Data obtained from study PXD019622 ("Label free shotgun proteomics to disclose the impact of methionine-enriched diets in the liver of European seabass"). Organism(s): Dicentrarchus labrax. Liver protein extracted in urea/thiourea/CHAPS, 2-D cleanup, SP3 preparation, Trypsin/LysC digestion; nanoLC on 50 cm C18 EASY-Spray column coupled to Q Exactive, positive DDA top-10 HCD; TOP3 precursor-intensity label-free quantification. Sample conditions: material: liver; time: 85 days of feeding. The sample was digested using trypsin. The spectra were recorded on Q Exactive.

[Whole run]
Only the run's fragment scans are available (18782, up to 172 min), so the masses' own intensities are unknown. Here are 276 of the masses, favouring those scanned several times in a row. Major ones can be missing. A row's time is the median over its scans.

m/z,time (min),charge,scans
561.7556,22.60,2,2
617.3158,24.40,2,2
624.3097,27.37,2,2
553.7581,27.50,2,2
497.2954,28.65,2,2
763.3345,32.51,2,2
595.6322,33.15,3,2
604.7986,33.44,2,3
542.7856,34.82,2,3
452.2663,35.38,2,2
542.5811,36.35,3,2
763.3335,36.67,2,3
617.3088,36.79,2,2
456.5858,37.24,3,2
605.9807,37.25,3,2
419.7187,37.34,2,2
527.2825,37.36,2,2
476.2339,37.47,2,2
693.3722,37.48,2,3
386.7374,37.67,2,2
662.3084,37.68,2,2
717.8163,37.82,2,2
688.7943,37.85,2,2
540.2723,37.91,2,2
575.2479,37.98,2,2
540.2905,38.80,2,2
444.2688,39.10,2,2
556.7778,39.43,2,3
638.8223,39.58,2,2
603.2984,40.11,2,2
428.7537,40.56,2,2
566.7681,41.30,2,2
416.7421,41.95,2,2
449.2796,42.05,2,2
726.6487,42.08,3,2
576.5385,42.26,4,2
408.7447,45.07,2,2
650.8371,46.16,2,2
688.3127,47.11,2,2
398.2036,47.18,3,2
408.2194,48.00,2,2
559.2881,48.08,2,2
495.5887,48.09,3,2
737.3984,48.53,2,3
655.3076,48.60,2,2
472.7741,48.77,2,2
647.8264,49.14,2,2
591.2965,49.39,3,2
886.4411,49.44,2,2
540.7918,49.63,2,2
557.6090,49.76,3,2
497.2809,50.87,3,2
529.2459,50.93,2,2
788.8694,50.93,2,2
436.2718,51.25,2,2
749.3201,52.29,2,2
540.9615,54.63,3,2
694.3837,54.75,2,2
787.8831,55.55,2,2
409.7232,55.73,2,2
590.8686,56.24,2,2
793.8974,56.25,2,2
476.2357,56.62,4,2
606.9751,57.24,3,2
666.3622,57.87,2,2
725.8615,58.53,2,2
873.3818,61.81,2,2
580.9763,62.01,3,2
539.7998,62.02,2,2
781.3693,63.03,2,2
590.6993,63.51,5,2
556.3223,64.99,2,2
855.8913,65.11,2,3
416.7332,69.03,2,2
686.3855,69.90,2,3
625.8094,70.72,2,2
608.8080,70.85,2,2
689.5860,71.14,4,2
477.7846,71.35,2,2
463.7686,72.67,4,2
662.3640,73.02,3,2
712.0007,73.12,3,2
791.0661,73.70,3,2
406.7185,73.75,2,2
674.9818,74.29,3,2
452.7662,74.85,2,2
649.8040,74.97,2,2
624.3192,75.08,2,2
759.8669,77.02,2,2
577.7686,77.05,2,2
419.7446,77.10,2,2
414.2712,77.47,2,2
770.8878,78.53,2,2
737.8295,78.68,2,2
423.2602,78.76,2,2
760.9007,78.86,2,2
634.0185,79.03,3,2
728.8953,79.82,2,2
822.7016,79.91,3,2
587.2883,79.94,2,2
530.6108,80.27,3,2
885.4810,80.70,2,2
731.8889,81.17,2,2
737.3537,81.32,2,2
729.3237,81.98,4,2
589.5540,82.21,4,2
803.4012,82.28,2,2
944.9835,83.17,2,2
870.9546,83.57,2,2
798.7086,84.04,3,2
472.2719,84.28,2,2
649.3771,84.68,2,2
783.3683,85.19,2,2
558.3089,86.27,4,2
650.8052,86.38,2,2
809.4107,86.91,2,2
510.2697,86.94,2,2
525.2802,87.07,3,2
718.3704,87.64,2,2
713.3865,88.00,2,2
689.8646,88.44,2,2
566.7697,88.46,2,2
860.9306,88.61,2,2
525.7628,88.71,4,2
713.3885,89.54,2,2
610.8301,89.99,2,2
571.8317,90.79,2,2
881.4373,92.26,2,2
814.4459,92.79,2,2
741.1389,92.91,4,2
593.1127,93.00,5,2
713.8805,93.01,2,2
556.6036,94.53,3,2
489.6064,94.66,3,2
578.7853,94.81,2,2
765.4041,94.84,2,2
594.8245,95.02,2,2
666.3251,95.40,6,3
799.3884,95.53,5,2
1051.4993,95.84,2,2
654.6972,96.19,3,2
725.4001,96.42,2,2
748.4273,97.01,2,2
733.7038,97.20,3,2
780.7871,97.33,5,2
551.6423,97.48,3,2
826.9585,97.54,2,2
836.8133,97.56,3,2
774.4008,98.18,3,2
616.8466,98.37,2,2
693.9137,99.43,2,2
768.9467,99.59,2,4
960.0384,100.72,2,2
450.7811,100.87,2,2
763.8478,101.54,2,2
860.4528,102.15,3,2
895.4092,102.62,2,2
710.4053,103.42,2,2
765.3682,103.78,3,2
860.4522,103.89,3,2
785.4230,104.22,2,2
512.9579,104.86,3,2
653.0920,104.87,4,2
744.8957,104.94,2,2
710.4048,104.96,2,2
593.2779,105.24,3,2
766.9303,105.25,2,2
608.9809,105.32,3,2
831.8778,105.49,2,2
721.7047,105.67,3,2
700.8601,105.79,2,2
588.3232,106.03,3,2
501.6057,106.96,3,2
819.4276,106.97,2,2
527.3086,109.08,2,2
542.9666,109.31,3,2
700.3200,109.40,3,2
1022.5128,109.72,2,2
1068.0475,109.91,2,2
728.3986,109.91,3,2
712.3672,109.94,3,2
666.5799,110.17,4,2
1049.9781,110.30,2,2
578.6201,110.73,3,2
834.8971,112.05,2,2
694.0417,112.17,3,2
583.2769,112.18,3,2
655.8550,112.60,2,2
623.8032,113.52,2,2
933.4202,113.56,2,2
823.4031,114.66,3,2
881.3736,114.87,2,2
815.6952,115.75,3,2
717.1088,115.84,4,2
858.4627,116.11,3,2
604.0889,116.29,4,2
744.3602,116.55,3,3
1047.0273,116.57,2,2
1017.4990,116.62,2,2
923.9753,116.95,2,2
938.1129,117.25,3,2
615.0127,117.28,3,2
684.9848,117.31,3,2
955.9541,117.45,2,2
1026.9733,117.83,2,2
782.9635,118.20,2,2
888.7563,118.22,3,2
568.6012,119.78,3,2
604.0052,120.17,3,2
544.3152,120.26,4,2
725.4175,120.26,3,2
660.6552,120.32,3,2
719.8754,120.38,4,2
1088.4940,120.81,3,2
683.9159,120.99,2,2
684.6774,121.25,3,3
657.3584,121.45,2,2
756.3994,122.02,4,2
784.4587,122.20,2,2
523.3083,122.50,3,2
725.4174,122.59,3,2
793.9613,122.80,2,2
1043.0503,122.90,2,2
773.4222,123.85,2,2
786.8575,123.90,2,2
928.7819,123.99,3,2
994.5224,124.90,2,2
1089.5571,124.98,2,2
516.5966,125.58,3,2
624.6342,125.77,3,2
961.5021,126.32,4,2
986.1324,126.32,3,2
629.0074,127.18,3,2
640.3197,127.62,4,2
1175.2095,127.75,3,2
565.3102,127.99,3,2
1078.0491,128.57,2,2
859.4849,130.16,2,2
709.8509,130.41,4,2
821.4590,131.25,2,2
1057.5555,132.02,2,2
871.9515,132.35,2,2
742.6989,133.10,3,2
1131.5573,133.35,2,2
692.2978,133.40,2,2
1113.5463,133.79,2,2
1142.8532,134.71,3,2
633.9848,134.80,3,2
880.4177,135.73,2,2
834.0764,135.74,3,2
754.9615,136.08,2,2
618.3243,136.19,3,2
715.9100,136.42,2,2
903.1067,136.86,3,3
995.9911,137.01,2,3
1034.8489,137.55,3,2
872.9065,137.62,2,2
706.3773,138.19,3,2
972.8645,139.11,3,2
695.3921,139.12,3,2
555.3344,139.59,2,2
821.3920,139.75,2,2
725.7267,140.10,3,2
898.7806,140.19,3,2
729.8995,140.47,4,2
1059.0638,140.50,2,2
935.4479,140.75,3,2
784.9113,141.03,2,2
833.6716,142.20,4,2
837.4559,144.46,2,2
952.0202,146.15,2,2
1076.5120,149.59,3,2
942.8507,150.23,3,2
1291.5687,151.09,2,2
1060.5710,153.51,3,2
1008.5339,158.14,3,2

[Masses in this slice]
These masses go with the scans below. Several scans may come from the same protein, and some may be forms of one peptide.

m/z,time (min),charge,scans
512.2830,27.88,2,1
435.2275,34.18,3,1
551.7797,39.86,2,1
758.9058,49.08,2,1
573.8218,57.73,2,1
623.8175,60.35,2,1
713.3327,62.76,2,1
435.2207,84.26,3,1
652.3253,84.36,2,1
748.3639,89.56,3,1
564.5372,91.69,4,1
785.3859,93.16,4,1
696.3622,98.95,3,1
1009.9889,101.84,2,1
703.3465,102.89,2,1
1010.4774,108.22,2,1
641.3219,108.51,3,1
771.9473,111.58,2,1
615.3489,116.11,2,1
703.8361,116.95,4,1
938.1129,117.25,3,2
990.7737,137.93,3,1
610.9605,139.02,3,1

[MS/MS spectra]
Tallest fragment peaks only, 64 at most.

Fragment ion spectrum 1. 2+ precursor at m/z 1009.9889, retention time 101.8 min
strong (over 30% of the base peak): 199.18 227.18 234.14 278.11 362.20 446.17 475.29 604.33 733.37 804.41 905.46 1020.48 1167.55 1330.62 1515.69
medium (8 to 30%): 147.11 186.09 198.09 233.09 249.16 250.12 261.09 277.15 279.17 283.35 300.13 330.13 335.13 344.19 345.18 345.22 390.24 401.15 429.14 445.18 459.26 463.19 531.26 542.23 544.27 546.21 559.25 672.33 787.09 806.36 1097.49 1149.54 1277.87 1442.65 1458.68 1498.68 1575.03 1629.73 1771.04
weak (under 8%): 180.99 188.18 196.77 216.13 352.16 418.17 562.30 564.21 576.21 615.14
Top hit: LLYNGQYFDTAEELQSK (99%)
Protein: Amine oxidase (aoc2, A0A8C4DNA7)
Peaks accounted for:
mz,ion
1167.55,y10
199.18,a2
1330.62,y11
227.18,b2
1020.48,y9
278.11,int. YN
1515.69,y13
905.46,y8
475.29,y4
234.14,y2
604.33,y5
733.37,y6
804.41,y7
362.20,y3
335.13,int. YNG
300.13,int. NGQ
344.19,y3-H2O
1629.73,y14
345.18,y3-NH3
463.19,int. YNGQ
1458.68,y12
249.16,int. LY-CO
672.33,b6-NH3
330.13,int. AEE
186.09,int. GQ
1498.68,y13-NH3
544.27,b5-NH3
147.11,y1
277.15,int. LY
1149.54,y10-H2O
1097.49,b9-NH3
250.12,int. YN-CO
390.24,b3
216.13,y2-H2O

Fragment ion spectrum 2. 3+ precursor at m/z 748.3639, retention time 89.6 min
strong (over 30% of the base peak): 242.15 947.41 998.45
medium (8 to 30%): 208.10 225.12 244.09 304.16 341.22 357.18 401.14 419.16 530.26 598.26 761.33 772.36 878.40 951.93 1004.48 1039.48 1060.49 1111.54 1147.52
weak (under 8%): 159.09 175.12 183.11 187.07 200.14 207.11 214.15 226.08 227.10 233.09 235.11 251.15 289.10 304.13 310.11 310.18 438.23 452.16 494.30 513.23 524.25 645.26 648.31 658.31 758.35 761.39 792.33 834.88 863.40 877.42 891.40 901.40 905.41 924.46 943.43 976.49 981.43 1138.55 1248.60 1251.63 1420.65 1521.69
Top hit: LQVFSFTGDHLPENQPEER (99%)
Protein: Amine oxidase (aoc2, A0A8C4DNA7)
Peaks accounted for:
mz,ion
998.45,y8
242.15,b2
225.12,b2-NH3
1111.54,y9
951.93,y16^2
530.26,y4
304.16,y2
341.22,b3
772.36,y6
244.09,int. EN
878.40,y15^2
1248.60,y10
175.12,y1
226.08,int. EN-H2O
981.43,y8-NH3
1420.65,y12
235.11,int. FS
227.10,int. PE
901.40,y7
513.23,y4-NH3
658.31,y5
943.43,y16-NH3^2
214.15,a2
251.15,int. HL
310.11,int. GDH
834.88,y14^2
207.11,int. FS-CO
1521.69,y13

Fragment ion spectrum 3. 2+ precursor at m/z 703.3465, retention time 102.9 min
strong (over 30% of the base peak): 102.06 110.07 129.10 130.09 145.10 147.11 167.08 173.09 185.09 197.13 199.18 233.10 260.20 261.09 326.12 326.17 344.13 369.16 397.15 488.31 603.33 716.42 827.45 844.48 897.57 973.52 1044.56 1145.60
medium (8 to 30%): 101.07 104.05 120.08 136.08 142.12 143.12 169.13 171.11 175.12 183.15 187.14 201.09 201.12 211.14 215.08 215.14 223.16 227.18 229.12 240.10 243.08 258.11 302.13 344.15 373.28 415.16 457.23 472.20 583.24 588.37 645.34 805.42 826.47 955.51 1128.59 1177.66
Top hit: EMTAEQLDDILK (99%)
Protein: Sodium/potassium-transporting ATPase subunit alpha (A0A0H4U807)
Peaks accounted for:
mz,ion
233.10,a2
344.13,b3-H2O
199.18,int. IL-CO
716.42,y6
973.52,y8
603.33,y5
844.48,y7
147.11,y1
173.09,int. TA
1044.56,y9
260.20,y2
261.09,b2
827.45,y7-NH3
1145.60,y10
129.10,y1-H2O
488.31,y4
130.09,y1-NH3
145.10,int. TA-CO
102.06,a1
415.16,b4-H2O
227.18,int. IL
344.15,int. LDD
201.09,int. AE
955.51,y8-H2O
302.13,int. TAE
243.08,b2-H2O
373.28,y3
240.10,int. EQ-H2O
201.12,int. LD-CO
826.47,y7-H2O
104.05,imm. M
101.07,imm. Q
457.23,int. LDDI
258.11,int. EQ
472.20,int. QLDD
229.12,int. LD

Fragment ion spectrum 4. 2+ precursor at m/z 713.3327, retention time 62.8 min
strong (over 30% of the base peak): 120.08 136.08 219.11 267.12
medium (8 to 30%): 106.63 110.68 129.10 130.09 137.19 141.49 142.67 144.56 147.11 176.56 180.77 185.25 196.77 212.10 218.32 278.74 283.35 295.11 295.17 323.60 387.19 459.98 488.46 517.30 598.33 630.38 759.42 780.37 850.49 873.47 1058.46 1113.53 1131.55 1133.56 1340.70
Top hit: YMEENELLQEK (99%)
Protein: Endoplasmic reticulum transmembrane protein (bcap31, A0A8P4G088)
Peaks accounted for:
mz,ion
267.12,a2
136.08,imm. Y
1131.55,y9
129.10,y1-H2O
387.19,y3-NH3
873.47,y7
295.11,b2
517.30,y4
759.42,y6
630.38,y5
147.11,y1
130.09,y1-NH3

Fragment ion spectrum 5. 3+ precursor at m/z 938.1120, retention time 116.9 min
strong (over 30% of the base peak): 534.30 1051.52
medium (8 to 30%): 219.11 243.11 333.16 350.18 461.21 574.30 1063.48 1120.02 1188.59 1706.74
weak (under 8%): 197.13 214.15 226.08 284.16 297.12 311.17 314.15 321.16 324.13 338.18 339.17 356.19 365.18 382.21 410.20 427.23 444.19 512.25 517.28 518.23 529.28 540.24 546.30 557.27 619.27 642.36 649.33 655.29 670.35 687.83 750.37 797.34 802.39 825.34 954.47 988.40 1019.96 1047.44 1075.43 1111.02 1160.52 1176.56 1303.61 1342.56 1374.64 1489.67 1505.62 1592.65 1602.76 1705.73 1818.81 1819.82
Top hit: FANQILSYGSELDADHPGFTDPVYR (99%)
Protein: Phenylalanine-4-hydroxylase (pah, A0A8C4NXA4)
Peaks accounted for:
mz,ion
534.30,y4
1051.52,y9
243.11,int. NQ
461.21,b4
1120.02,y20^2
219.11,b2
333.16,b3
1063.48,y19^2
574.30,b5
356.19,int. NQI
314.15,int. ANQ
1489.67,y13
954.47,y8
1374.64,y12
546.30,a5
1019.96,y18^2
557.27,b5-NH3
1303.61,y11
321.16,y2-NH3
444.19,b4-NH3
750.37,y6
427.23,int. ANQI
1819.82,y16 13C
1176.56,y21^2
517.28,y4-NH3
1602.76,y14
1111.02,y20-H2O^2
338.18,y2
518.23,int. PGFTD
324.13,int. ADH
1818.81,y16
687.83,y12^2
197.13,int. PV
649.33,y5
670.35,b6-NH3

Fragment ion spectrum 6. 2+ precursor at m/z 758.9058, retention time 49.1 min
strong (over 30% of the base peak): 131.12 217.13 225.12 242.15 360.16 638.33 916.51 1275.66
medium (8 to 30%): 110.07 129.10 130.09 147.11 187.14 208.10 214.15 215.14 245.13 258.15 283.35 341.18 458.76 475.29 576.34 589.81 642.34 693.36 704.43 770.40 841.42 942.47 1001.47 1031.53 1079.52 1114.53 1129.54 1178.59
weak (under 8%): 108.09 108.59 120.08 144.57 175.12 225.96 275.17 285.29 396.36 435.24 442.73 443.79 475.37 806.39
Top hit: LQPFDPDKTSLQK (99%)
Protein: Phenylalanine-4-hydroxylase (pah, A0A8C4NXA4)
Peaks accounted for:
mz,ion
916.51,y8
242.15,b2
638.33,y11^2
360.16,int. PFD
1275.66,y11
225.12,b2-NH3
217.13,int. PF-CO
1031.53,y9
129.10,y1-H2O
245.13,int. PF
130.09,y1-NH3
147.11,y1
341.18,int. PDK
704.43,y6
1178.59,y10
1129.54,b10
589.81,y10^2
458.76,y8^2
258.15,y2-NH3
576.34,y5
693.36,y12-H2O^2
214.15,a2
642.34,int. PDKTSL
475.29,y4
275.17,y2
120.08,imm. F

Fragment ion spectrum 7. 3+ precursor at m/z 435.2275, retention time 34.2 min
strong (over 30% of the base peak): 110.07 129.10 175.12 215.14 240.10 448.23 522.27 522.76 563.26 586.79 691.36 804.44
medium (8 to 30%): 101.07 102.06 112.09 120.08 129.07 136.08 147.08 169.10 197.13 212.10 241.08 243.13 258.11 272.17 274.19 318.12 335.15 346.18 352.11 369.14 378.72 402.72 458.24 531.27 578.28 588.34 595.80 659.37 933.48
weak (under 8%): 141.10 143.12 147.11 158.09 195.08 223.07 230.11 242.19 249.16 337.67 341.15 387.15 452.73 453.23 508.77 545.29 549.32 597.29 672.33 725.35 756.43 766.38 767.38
Top hit: IEQELKDIC[Carbamidomethyl]R (99%)
Protein: 14-3-3 domain-containing protein (LOC127366403, A0A8P4G6V3)
Peaks accounted for:
mz,ion
563.26,y4
240.10,int. EQ-H2O
691.36,y5
448.23,y3
215.14,a2
586.79,y9-H2O^2
804.44,y6
175.12,y1
522.76,y8-NH3^2
522.27,y8-H2O^2
933.48,y7
595.80,y9^2
369.14,int. EQE-H2O
102.06,imm. E
258.11,int. EQ
243.13,b2
335.15,y2
346.18,y5^2
318.12,y2-NH3
402.72,y6^2
101.07,imm. Q
531.27,y8^2
458.24,y7-H2O^2
112.09,imm. R-NH3
230.11,int. EQ-CO
242.19,int. LK
158.09,y1-NH3
387.15,int. EQE
337.67,y5-NH3^2

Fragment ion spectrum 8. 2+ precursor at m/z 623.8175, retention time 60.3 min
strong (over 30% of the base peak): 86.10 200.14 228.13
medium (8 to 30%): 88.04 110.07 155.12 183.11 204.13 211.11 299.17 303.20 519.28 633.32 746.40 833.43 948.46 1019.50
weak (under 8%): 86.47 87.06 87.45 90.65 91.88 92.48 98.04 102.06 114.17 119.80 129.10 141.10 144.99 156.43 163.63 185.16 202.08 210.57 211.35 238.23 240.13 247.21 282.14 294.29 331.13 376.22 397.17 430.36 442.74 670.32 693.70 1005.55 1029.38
Top hit: NLADSINSEVGK (99%)
Protein: Phenylalanine-4-hydroxylase (pah, A0A8C4NXA4)
Peaks accounted for:
mz,ion
200.14,a2
86.10,imm. L/I
228.13,b2
948.46,y9
1019.50,y10
204.13,y2
633.32,y6
833.43,y8
303.20,y3
299.17,b3
88.04,imm. D
211.11,b2-NH3
746.40,y7
519.28,y5
282.14,b3-NH3
331.13,int. NSE
129.10,y1-H2O
202.08,int. NS
87.06,a1
397.17,b4-NH3
102.06,imm. E

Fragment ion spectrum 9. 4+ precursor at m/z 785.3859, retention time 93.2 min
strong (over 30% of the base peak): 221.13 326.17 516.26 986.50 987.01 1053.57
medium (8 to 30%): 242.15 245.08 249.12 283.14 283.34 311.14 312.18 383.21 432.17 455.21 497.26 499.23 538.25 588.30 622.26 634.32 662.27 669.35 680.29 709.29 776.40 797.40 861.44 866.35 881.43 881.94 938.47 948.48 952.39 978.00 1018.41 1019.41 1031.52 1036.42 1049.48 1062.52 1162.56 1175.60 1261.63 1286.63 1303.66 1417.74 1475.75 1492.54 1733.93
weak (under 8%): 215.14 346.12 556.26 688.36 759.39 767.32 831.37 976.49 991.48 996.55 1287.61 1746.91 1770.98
Top hit: TFTTNDADTSIPIDETLQLNSNLHNAHR (99%)
Protein: Golgi SNAP receptor complex member 2 (gosr2, A0A8P4GM55)
Peaks accounted for:
mz,ion
987.01,y17^2 13C
986.50,y17^2
221.13,a2
326.17,int. PID
1175.60,y10
634.32,y5
1303.66,y11
1062.52,y9
249.12,b2
948.48,y8
1036.42,b10-H2O
881.94,y15^2 13C
497.26,y4
383.21,y3
881.43,y15^2
455.21,int. PIDE
861.44,y7
669.35,int. PIDETL
432.17,int. TTND
312.18,y2
866.35,b8
662.27,b6-H2O
680.29,b6
1286.63,y11-NH3
588.30,y10^2
759.39,y13^2
556.26,int. PIDET
346.12,int. DET

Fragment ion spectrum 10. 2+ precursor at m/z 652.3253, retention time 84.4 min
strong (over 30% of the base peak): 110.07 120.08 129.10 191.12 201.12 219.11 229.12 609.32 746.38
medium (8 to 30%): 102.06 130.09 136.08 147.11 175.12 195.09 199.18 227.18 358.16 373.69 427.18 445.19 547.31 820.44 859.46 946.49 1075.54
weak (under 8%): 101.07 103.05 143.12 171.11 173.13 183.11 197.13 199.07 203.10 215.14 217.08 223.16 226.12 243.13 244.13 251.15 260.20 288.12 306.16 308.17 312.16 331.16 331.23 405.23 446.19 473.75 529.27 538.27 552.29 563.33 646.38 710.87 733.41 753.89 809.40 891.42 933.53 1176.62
Top hit: DLESLHGFVMR (99%)
Protein: protein disulfide-isomerase (txndc5, A0A8C4GKD9)
Peaks accounted for:
mz,ion
120.08,imm. F
201.12,a2
609.32,y5
746.38,y6
229.12,b2
110.07,imm. H
946.49,y8
373.69,y6^2
175.12,y1
1075.54,y9
102.06,imm. E
358.16,b3
427.18,b4-H2O
859.46,y7
195.09,int. HG
445.19,b4
538.27,y9^2
217.08,int. ES
529.27,y9-H2O^2
473.75,y8^2
552.29,y4
251.15,int. LH
199.07,int. ES-H2O
243.13,int. LE
308.17,int. LHG
215.14,int. LE-CO
405.23,y3
223.16,int. LH-CO
306.16,y2

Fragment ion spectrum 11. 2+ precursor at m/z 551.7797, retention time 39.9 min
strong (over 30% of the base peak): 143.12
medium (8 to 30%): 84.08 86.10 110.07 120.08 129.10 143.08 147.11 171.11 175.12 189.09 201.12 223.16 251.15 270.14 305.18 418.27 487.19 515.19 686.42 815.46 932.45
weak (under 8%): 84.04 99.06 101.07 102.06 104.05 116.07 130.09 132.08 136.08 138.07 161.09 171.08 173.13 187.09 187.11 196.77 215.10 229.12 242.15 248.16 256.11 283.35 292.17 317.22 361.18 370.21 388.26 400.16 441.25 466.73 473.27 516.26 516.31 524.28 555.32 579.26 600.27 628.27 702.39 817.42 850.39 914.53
Top hit: AVDDFHIGTK (99%)
Protein: Dihydropyrimidinase (A0A8C4F8V0)
Peaks accounted for:
mz,ion
143.12,a2
110.07,imm. H
86.10,imm. L/I
171.11,b2
129.10,y1-H2O
515.19,int. DDFH
932.45,y8
147.11,y1
223.16,int. HI-CO
84.08,imm. K-NH3
418.27,y4
251.15,int. HI
120.08,imm. F
305.18,y3
130.09,y1-NH3
555.32,y5
702.39,y6
817.42,y7
466.73,y8^2
400.16,int. DFH
215.10,int. VD
187.11,int. VD-CO
248.16,y2
516.26,y9^2
Looks chimeric with: STVEGIQAAVK (2+), giving b2 189.09, y3 317.22, y4 388.26, y5 516.31, y7 686.42, y8 815.46, y9 914.53

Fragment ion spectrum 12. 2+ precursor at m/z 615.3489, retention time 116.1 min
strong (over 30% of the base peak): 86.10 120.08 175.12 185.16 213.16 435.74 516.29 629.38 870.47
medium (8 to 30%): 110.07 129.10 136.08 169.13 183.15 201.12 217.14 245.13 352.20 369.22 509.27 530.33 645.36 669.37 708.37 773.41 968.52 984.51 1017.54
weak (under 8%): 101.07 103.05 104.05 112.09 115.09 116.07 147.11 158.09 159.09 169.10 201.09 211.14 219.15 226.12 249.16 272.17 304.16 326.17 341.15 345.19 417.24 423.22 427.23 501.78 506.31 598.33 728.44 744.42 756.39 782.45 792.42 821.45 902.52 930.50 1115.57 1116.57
Top hit: LVFPQDLLER (99%)
Protein: Minor histocompatibility antigen H13 (hm13, A0A8C4IDQ0)
Peaks accounted for:
mz,ion
86.10,imm. L/I
120.08,imm. F
185.16,a2
870.47,y7
213.16,b2
435.74,y7^2
175.12,y1
1017.54,y8
530.33,y4
773.41,y6
509.27,y8^2
645.36,y5
245.13,int. FP
226.12,int. PQ
341.15,int. PQD
427.23,y7-NH3^2
158.09,y1-NH3
756.39,y6-NH3
101.07,imm. Q
417.24,y3
304.16,y2
112.09,imm. R-NH3

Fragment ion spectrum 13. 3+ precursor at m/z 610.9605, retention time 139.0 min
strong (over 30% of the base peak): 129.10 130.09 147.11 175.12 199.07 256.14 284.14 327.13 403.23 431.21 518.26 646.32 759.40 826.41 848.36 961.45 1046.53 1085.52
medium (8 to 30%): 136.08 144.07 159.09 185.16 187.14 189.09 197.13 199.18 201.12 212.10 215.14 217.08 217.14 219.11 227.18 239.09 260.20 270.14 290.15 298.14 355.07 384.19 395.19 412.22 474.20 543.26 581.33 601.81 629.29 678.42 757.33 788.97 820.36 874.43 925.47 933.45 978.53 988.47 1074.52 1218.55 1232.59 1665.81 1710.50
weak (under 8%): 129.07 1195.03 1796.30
Top hit: DTVPWFPNDIQDLDR (99%)
Protein: Phenylalanine-4-hydroxylase (pah, A0A8C4NXA4)
Peaks accounted for:
mz,ion
1085.52,y9
646.32,y5
199.07,b2-H2O
175.12,y1
431.21,int. PWF
518.26,y4
759.40,y6
327.13,int. PND
403.23,y3
298.14,b3-H2O
217.08,b2
629.29,y5-NH3
874.43,y7
988.47,y8
189.09,a2
290.15,y2
1232.59,y10
757.33,int. PWFPND
159.09,imm. W
395.19,b4-H2O
474.20,int. FPND
543.26,y9^2

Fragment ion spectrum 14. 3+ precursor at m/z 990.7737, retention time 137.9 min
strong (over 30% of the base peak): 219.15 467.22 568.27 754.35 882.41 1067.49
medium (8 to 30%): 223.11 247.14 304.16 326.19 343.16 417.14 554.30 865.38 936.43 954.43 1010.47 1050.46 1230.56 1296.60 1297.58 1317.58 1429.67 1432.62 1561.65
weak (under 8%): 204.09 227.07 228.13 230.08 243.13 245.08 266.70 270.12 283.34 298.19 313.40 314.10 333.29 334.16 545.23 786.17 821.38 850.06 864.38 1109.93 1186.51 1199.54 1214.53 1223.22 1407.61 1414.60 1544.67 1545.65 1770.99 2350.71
Top hit: VFWDDKYINDLEDSYGQQWTYER (90%)
Protein: Sodium/potassium-transporting ATPase subunit alpha (A0A0H4U807)
Peaks accounted for:
mz,ion
1067.49,y8
754.35,y5
219.15,a2
882.41,y6
568.27,y4
467.22,y3
1432.62,y11
1230.56,y9
247.14,b2
1050.46,y8-NH3
1010.47,y7
304.16,y2
954.43,b7
1317.58,y10
1296.60,b10
1561.65,y12
865.38,y6-NH3
936.43,b7-H2O
417.14,int. WDD
343.16,int. IND
245.08,int. ED
1414.60,y11-H2O
230.08,int. ND
545.23,int. WDDK
227.07,int. ED-H2O
228.13,int. IN
243.13,int. LE
334.16,int. FW

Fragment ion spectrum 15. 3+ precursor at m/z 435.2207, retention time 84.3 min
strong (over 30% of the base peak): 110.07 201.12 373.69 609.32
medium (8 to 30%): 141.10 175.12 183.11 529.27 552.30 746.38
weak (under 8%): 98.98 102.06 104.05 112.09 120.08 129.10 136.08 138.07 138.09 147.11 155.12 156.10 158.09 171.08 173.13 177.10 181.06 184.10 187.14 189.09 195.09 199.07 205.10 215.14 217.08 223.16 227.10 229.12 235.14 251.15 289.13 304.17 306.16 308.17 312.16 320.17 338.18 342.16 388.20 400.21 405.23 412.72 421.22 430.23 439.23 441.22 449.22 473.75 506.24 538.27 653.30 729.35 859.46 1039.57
Same neutral mass as scan 10, at another charge and at about the same time. The peaks in common include scan 10's y3, y4, y5, y6, y6^2, y7, y8^2 and y9^2.
Top hit: DLESLHGFVMR (99%)
Protein: protein disulfide-isomerase (txndc5, A0A8C4GKD9)
Peaks accounted for:
mz,ion
201.12,a2
609.32,y5
110.07,imm. H
373.69,y6^2
746.38,y6
175.12,y1
529.27,y9-H2O^2
552.30,y4
405.23,y3
120.08,imm. F
229.12,b2
289.13,y2-NH3
102.06,imm. E
195.09,int. HG
199.07,int. ES-H2O
538.27,y9^2
251.15,int. LH
473.75,y8^2
217.08,int. ES
304.17,int. GFV
306.16,y2
158.09,y1-NH3
338.18,int. SLH
223.16,int. LH-CO
189.09,int. ES-CO
104.05,imm. M
320.17,int. SLH-H2O
112.09,imm. R-NH3
308.17,int. LHG
205.10,int. GF
859.46,y7
177.10,int. GF-CO
430.23,y7^2
441.22,int. HGFV
388.20,y3-NH3
729.35,y6-NH3
342.16,int. HGF

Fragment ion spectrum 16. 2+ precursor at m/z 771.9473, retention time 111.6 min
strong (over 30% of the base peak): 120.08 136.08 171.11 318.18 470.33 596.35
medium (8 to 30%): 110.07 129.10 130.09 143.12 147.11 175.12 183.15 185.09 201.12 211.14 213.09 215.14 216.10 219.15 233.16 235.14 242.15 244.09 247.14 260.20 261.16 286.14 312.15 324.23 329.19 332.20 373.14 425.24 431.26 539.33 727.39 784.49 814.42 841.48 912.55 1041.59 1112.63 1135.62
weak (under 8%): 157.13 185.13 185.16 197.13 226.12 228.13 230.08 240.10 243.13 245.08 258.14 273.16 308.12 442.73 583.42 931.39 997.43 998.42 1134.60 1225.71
Top hit: AVFLAEQSNIPILK (99%)
Protein: Sodium/potassium-transporting ATPase subunit alpha (A0A0H4U807)
Peaks accounted for:
mz,ion
120.08,imm. F
470.33,y4
318.18,b3
171.11,b2
143.12,a2
147.11,y1
129.10,y1-H2O
260.20,y2
1112.63,y10
130.09,y1-NH3
784.49,y7
1041.59,y9
912.55,y8
324.23,int. IPI
332.20,int. FLA
431.26,b4
1225.71,y11
583.42,y5

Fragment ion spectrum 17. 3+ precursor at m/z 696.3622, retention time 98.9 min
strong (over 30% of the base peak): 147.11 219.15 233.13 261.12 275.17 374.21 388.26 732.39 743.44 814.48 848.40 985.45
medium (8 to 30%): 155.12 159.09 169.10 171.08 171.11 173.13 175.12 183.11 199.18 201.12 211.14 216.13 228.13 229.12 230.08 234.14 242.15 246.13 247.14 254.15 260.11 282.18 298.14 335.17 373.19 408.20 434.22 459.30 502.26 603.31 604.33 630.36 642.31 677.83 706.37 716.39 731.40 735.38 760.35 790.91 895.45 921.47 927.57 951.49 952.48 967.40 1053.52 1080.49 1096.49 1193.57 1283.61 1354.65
Top hit: FVPYLIAGIQHGC[Carbamidomethyl]QDIGAK (99%)
Protein: Inosine-5'-monophosphate dehydrogenase (IMPDH, A0A8C4NUW5)
Peaks accounted for:
mz,ion
374.21,int. PYL
219.15,a2
388.26,y4
147.11,y1
985.45,y9
848.40,y8
275.17,y3
790.91,y15^2
677.83,y13^2
1354.65,y13
247.14,b2
1283.61,y12
642.31,y12^2
1096.49,y10-NH3
201.12,y2-NH3
242.15,int. IAG

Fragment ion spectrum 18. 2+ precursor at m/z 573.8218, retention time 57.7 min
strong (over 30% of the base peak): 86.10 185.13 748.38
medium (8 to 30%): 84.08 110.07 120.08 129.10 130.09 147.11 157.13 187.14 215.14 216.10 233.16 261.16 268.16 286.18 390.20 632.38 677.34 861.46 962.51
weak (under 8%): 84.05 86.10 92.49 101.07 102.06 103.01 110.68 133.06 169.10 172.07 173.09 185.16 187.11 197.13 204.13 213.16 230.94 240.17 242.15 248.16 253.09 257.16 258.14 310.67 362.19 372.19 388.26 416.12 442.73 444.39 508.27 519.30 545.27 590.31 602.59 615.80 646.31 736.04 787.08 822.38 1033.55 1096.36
Top hit: IATLASSLEGGK (99%)
Protein: Sodium/potassium-transporting ATPase subunit alpha (A0A0H4U807)
Peaks accounted for:
mz,ion
86.10,imm. L/I
748.38,y8
185.13,b2
286.18,b3
677.34,y7
157.13,a2
187.14,int. TL-CO
268.16,b3-H2O
129.10,y1-H2O
261.16,y3
84.08,imm. K-NH3
390.20,y4
962.51,y10
861.46,y9
130.09,y1-NH3
147.11,y1
215.14,int. TL
84.05,imm. E-H2O
590.31,y6
508.27,y11-H2O^2
187.11,y2-NH3
102.06,imm. E
197.13,int. TL-H2O
1033.55,y11
173.09,int. AT
372.19,y4-H2O
204.13,y2

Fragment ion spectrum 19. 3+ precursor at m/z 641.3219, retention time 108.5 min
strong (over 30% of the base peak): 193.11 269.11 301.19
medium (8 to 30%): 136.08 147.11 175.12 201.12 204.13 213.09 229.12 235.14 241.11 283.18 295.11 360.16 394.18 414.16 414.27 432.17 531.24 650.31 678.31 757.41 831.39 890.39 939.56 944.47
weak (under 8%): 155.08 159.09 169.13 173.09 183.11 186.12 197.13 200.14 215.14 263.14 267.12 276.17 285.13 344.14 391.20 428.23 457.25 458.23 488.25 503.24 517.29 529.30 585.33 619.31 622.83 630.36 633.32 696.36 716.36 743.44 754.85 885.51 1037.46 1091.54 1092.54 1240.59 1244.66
Top hit: HMYVFPDFKDLDIPGK (99%)
Protein: Endoplasmic reticulum protein 44 (erp44, A0A8P4G6L3)
Peaks accounted for:
mz,ion
301.19,y3
269.11,b2
204.13,y2
531.24,b4
678.31,b5
147.11,y1
757.41,y7
414.16,b3-H2O
136.08,imm. Y
432.17,b3
414.27,y4
201.12,int. DL-CO
890.39,b7
295.11,int. MY
213.09,int. PD
241.11,a2
235.14,int. YV-CO
360.16,int. FPD
394.18,int. MYV
229.12,int. DL
650.31,a5
283.18,y3-H2O
263.14,int. YV
276.17,int. FK
267.12,int. MY-CO
344.14,int. DLD
716.36,int. PDFKDL
754.85,b12^2
622.83,y11^2
503.24,a4
1244.66,y11
155.08,int. PG
186.12,y2-H2O
488.25,int. PDFK
1037.46,b8
696.36,y12^2
391.20,int. DFK
529.30,y5
885.51,y8

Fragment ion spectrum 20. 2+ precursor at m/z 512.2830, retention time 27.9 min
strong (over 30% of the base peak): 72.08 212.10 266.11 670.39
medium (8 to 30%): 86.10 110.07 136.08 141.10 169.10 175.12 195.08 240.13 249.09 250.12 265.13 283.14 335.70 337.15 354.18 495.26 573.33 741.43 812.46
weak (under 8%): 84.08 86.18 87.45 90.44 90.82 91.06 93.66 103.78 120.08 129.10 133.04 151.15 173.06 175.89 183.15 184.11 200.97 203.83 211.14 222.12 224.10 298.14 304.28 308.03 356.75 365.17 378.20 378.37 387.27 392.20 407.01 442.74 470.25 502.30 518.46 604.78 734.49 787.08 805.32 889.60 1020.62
Top hit: NPAAPAEVVR (99%)
Protein: N-acetyltaurine hydrolase (A0A8C4HB12)
Peaks accounted for:
mz,ion
670.39,y6
212.10,b2
266.11,b3-NH3
72.08,imm. V
283.14,b3
741.43,y7
175.12,y1
337.15,b4-NH3
195.08,b2-NH3
240.13,int. PAA
265.13,b3-H2O
573.33,y5
812.46,y8
141.10,int. PA-CO
169.10,int. PA
354.18,b4
335.70,y6^2
298.14,int. PAE
502.30,y4
184.11,a2

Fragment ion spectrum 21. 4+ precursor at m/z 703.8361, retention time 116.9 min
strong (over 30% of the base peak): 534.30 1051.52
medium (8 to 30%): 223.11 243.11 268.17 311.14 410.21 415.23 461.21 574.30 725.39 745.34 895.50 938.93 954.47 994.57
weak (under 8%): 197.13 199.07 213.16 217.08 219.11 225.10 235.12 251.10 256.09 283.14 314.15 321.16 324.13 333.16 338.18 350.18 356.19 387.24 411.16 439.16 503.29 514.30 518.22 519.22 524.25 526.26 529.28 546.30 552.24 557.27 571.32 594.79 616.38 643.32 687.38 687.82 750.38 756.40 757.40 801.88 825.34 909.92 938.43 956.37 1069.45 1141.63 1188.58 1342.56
Same neutral mass as scan 5, at another charge and at about the same time. Shared peaks include scan 5's b4, b5, y2, y4, y6, y8, y9 and y12^2.
Top hit: FANQILSYGSELDADHPGFTDPVYR (99%)
Protein: Phenylalanine-4-hydroxylase (pah, A0A8C4NXA4)
Peaks accounted for:
mz,ion
534.30,y4
1051.52,y9
223.11,int. SY-CO
461.21,b4
243.11,int. NQ
574.30,b5
745.34,y13^2
938.93,y17^2 13C
954.47,y8
801.88,y14^2
439.16,int. DADH
219.11,b2
1188.58,y10
938.43,y17^2
756.40,b7-H2O
518.22,int. PGFTD
356.19,int. NQI
909.92,y16^2
687.82,y12^2
333.16,b3
217.08,int. SE
324.13,int. ADH
557.27,b5-NH3
314.15,int. ANQ
321.16,y2-NH3
546.30,a5
197.13,int. PV
235.12,int. HP
750.38,y6
338.18,y2
594.79,y10^2
251.10,int. SY
526.26,y9^2
687.38,b6
199.07,int. SE-H2O

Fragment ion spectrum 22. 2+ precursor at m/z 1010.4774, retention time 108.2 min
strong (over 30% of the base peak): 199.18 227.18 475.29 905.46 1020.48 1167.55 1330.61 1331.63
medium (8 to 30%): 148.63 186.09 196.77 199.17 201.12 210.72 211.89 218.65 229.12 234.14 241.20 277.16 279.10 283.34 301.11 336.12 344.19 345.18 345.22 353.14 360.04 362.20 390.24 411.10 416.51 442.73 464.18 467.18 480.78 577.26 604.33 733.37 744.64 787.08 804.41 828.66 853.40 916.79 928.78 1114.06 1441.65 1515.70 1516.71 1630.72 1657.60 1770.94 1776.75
Compared with scan 1, this peptide measures about 0.98 Da heavier. Shared peaks include scan 1's y5, y6, y7, y8, y9, y10, y11 and y13. Shifted by that mass: that scan's y14 to 1630.72.
Top hit: LLYN[Deamidated]GQYFDTAEELQSK (99%)
Protein: Amine oxidase (aoc2, A0A8C4DNA7)
Peaks accounted for:
mz,ion
199.18,a2
227.18,b2
1330.61,y11
1167.55,y10
1020.48,y9
475.29,y4
905.46,y8
234.14,y2
464.18,int. YN[Deamidated]GQ
604.33,y5
733.37,y6
279.10,int. YN[Deamidated]
362.20,y3
301.11,int. N[Deamidated]GQ
186.09,int. GQ
1516.71,y13 13C
804.41,y7
1630.72,y14
1515.70,y13
390.24,b3
345.18,y3-NH3
277.16,int. LY
1441.65,y12-NH3
344.19,y3-H2O
1776.75,y15-NH3
336.12,int. YN[Deamidated]G

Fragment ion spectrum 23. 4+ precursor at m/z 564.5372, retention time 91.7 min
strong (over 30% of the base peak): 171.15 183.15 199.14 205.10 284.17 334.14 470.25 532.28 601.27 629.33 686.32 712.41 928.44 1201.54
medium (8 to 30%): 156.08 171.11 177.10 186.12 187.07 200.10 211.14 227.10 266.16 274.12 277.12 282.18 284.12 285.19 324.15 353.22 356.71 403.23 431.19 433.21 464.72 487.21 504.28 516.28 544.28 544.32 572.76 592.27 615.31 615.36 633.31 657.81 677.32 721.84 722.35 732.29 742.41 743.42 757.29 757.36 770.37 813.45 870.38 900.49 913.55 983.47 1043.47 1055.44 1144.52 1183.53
Top hit: VVFGEPIAAGLGTDGTHYWHK (99%)
Protein: Dihydropyrimidinase (A0A8C4F8V0)
Peaks accounted for:
mz,ion
171.15,a2
183.15,int. PI-CO
199.14,b2
601.27,y10^2
532.28,b5
284.17,y2
686.32,y12^2
1201.54,y10
334.14,int. FGE
470.25,y3
205.10,int. FG
629.33,b6
928.44,y7
211.14,int. PI
282.18,int. PIA
431.19,int. FGEP
1043.47,y8
633.31,y4
200.10,int. AAG
266.16,y2-H2O
757.36,y14^2
433.21,int. VFGE
284.12,int. GEP
592.27,y10-H2O^2
770.37,y5
227.10,int. EP
171.11,int. GL
742.41,b7
324.15,int. WH
722.35,y13^2 13C
813.45,b8
721.84,y13^2
657.81,y11^2
464.72,y7^2
677.32,y12-H2O^2
504.28,a5
177.10,int. FG-CO
1183.53,y10-H2O
1144.52,y9
403.23,b4
353.22,int. PIAA
187.07,int. GE
572.76,y9^2
487.21,int. HYW

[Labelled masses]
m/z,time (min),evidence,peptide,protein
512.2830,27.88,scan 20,NPAAPAEVVR,N-acetyltaurine hydrolase (A0A8C4HB12)
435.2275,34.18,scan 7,IEQELKDIC[Carbamidomethyl]R,14-3-3 domain-containing protein (A0A8P4G6V3)
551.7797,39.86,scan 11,AVDDFHIGTK,Dihydropyrimidinase (A0A8C4F8V0)
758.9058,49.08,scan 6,LQPFDPDKTSLQK,pah
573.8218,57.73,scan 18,IATLASSLEGGK,Sodium/potassium-transporting ATPase subunit alpha (A0A0H4U807)
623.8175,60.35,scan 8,NLADSINSEVGK,pah
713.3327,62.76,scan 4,YMEENELLQEK,bcap31
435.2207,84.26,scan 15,DLESLHGFVMR,txndc5
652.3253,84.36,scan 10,DLESLHGFVMR,txndc5
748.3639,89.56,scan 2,LQVFSFTGDHLPENQPEER,aoc2
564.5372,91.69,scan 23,VVFGEPIAAGLGTDGTHYWHK,Dihydropyrimidinase (A0A8C4F8V0)
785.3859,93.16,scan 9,TFTTNDADTSIPIDETLQLNSNLHNAHR,gosr2
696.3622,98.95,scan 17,FVPYLIAGIQHGC[Carbamidomethyl]QDIGAK,IMPDH
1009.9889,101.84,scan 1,LLYNGQYFDTAEELQSK,aoc2
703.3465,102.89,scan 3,EMTAEQLDDILK,Sodium/potassium-transporting ATPase subunit alpha (A0A0H4U807)
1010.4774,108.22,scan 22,LLYN[Deamidated]GQYFDTAEELQSK,aoc2
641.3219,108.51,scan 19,HMYVFPDFKDLDIPGK,erp44
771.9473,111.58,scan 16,AVFLAEQSNIPILK,Sodium/potassium-transporting ATPase subunit alpha (A0A0H4U807)
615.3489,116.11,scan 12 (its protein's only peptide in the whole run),LVFPQDLLER,hm13 (rests on one peptide)
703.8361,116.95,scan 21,FANQILSYGSELDADHPGFTDPVYR,pah
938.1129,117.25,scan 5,FANQILSYGSELDADHPGFTDPVYR,pah
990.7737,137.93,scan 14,VFWDDKYINDLEDSYGQQWTYER,Sodium/potassium-transporting ATPase subunit alpha (A0A0H4U807)
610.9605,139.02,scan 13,DTVPWFPNDIQDLDR,pah

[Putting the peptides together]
- Scans 1, 2 and 22: 2 peptides of Amine oxidase (aoc2, A0A8C4DNA7). These scans cover residues 253-269 and 592-610 of its 754 residues.
- Scans 3, 14, 16 and 18: 4 peptides of Sodium/potassium-transporting ATPase subunit alpha (A0A0H4U807). These scans cover residues 272-283, 433-446, 674-685 and 890-912 of its 1025 residues.
- Scans 5, 6, 8, 13 and 21: 4 peptides of Phenylalanine-4-hydroxylase (pah, A0A8C4NXA4). These scans cover residues 124-163, 372-384 and 440-451 of its 460 residues.
- Scans 11 and 23: 2 peptides of Dihydropyrimidinase (A0A8C4F8V0). These scans cover residues 75-84 and 263-283 of its 528 residues.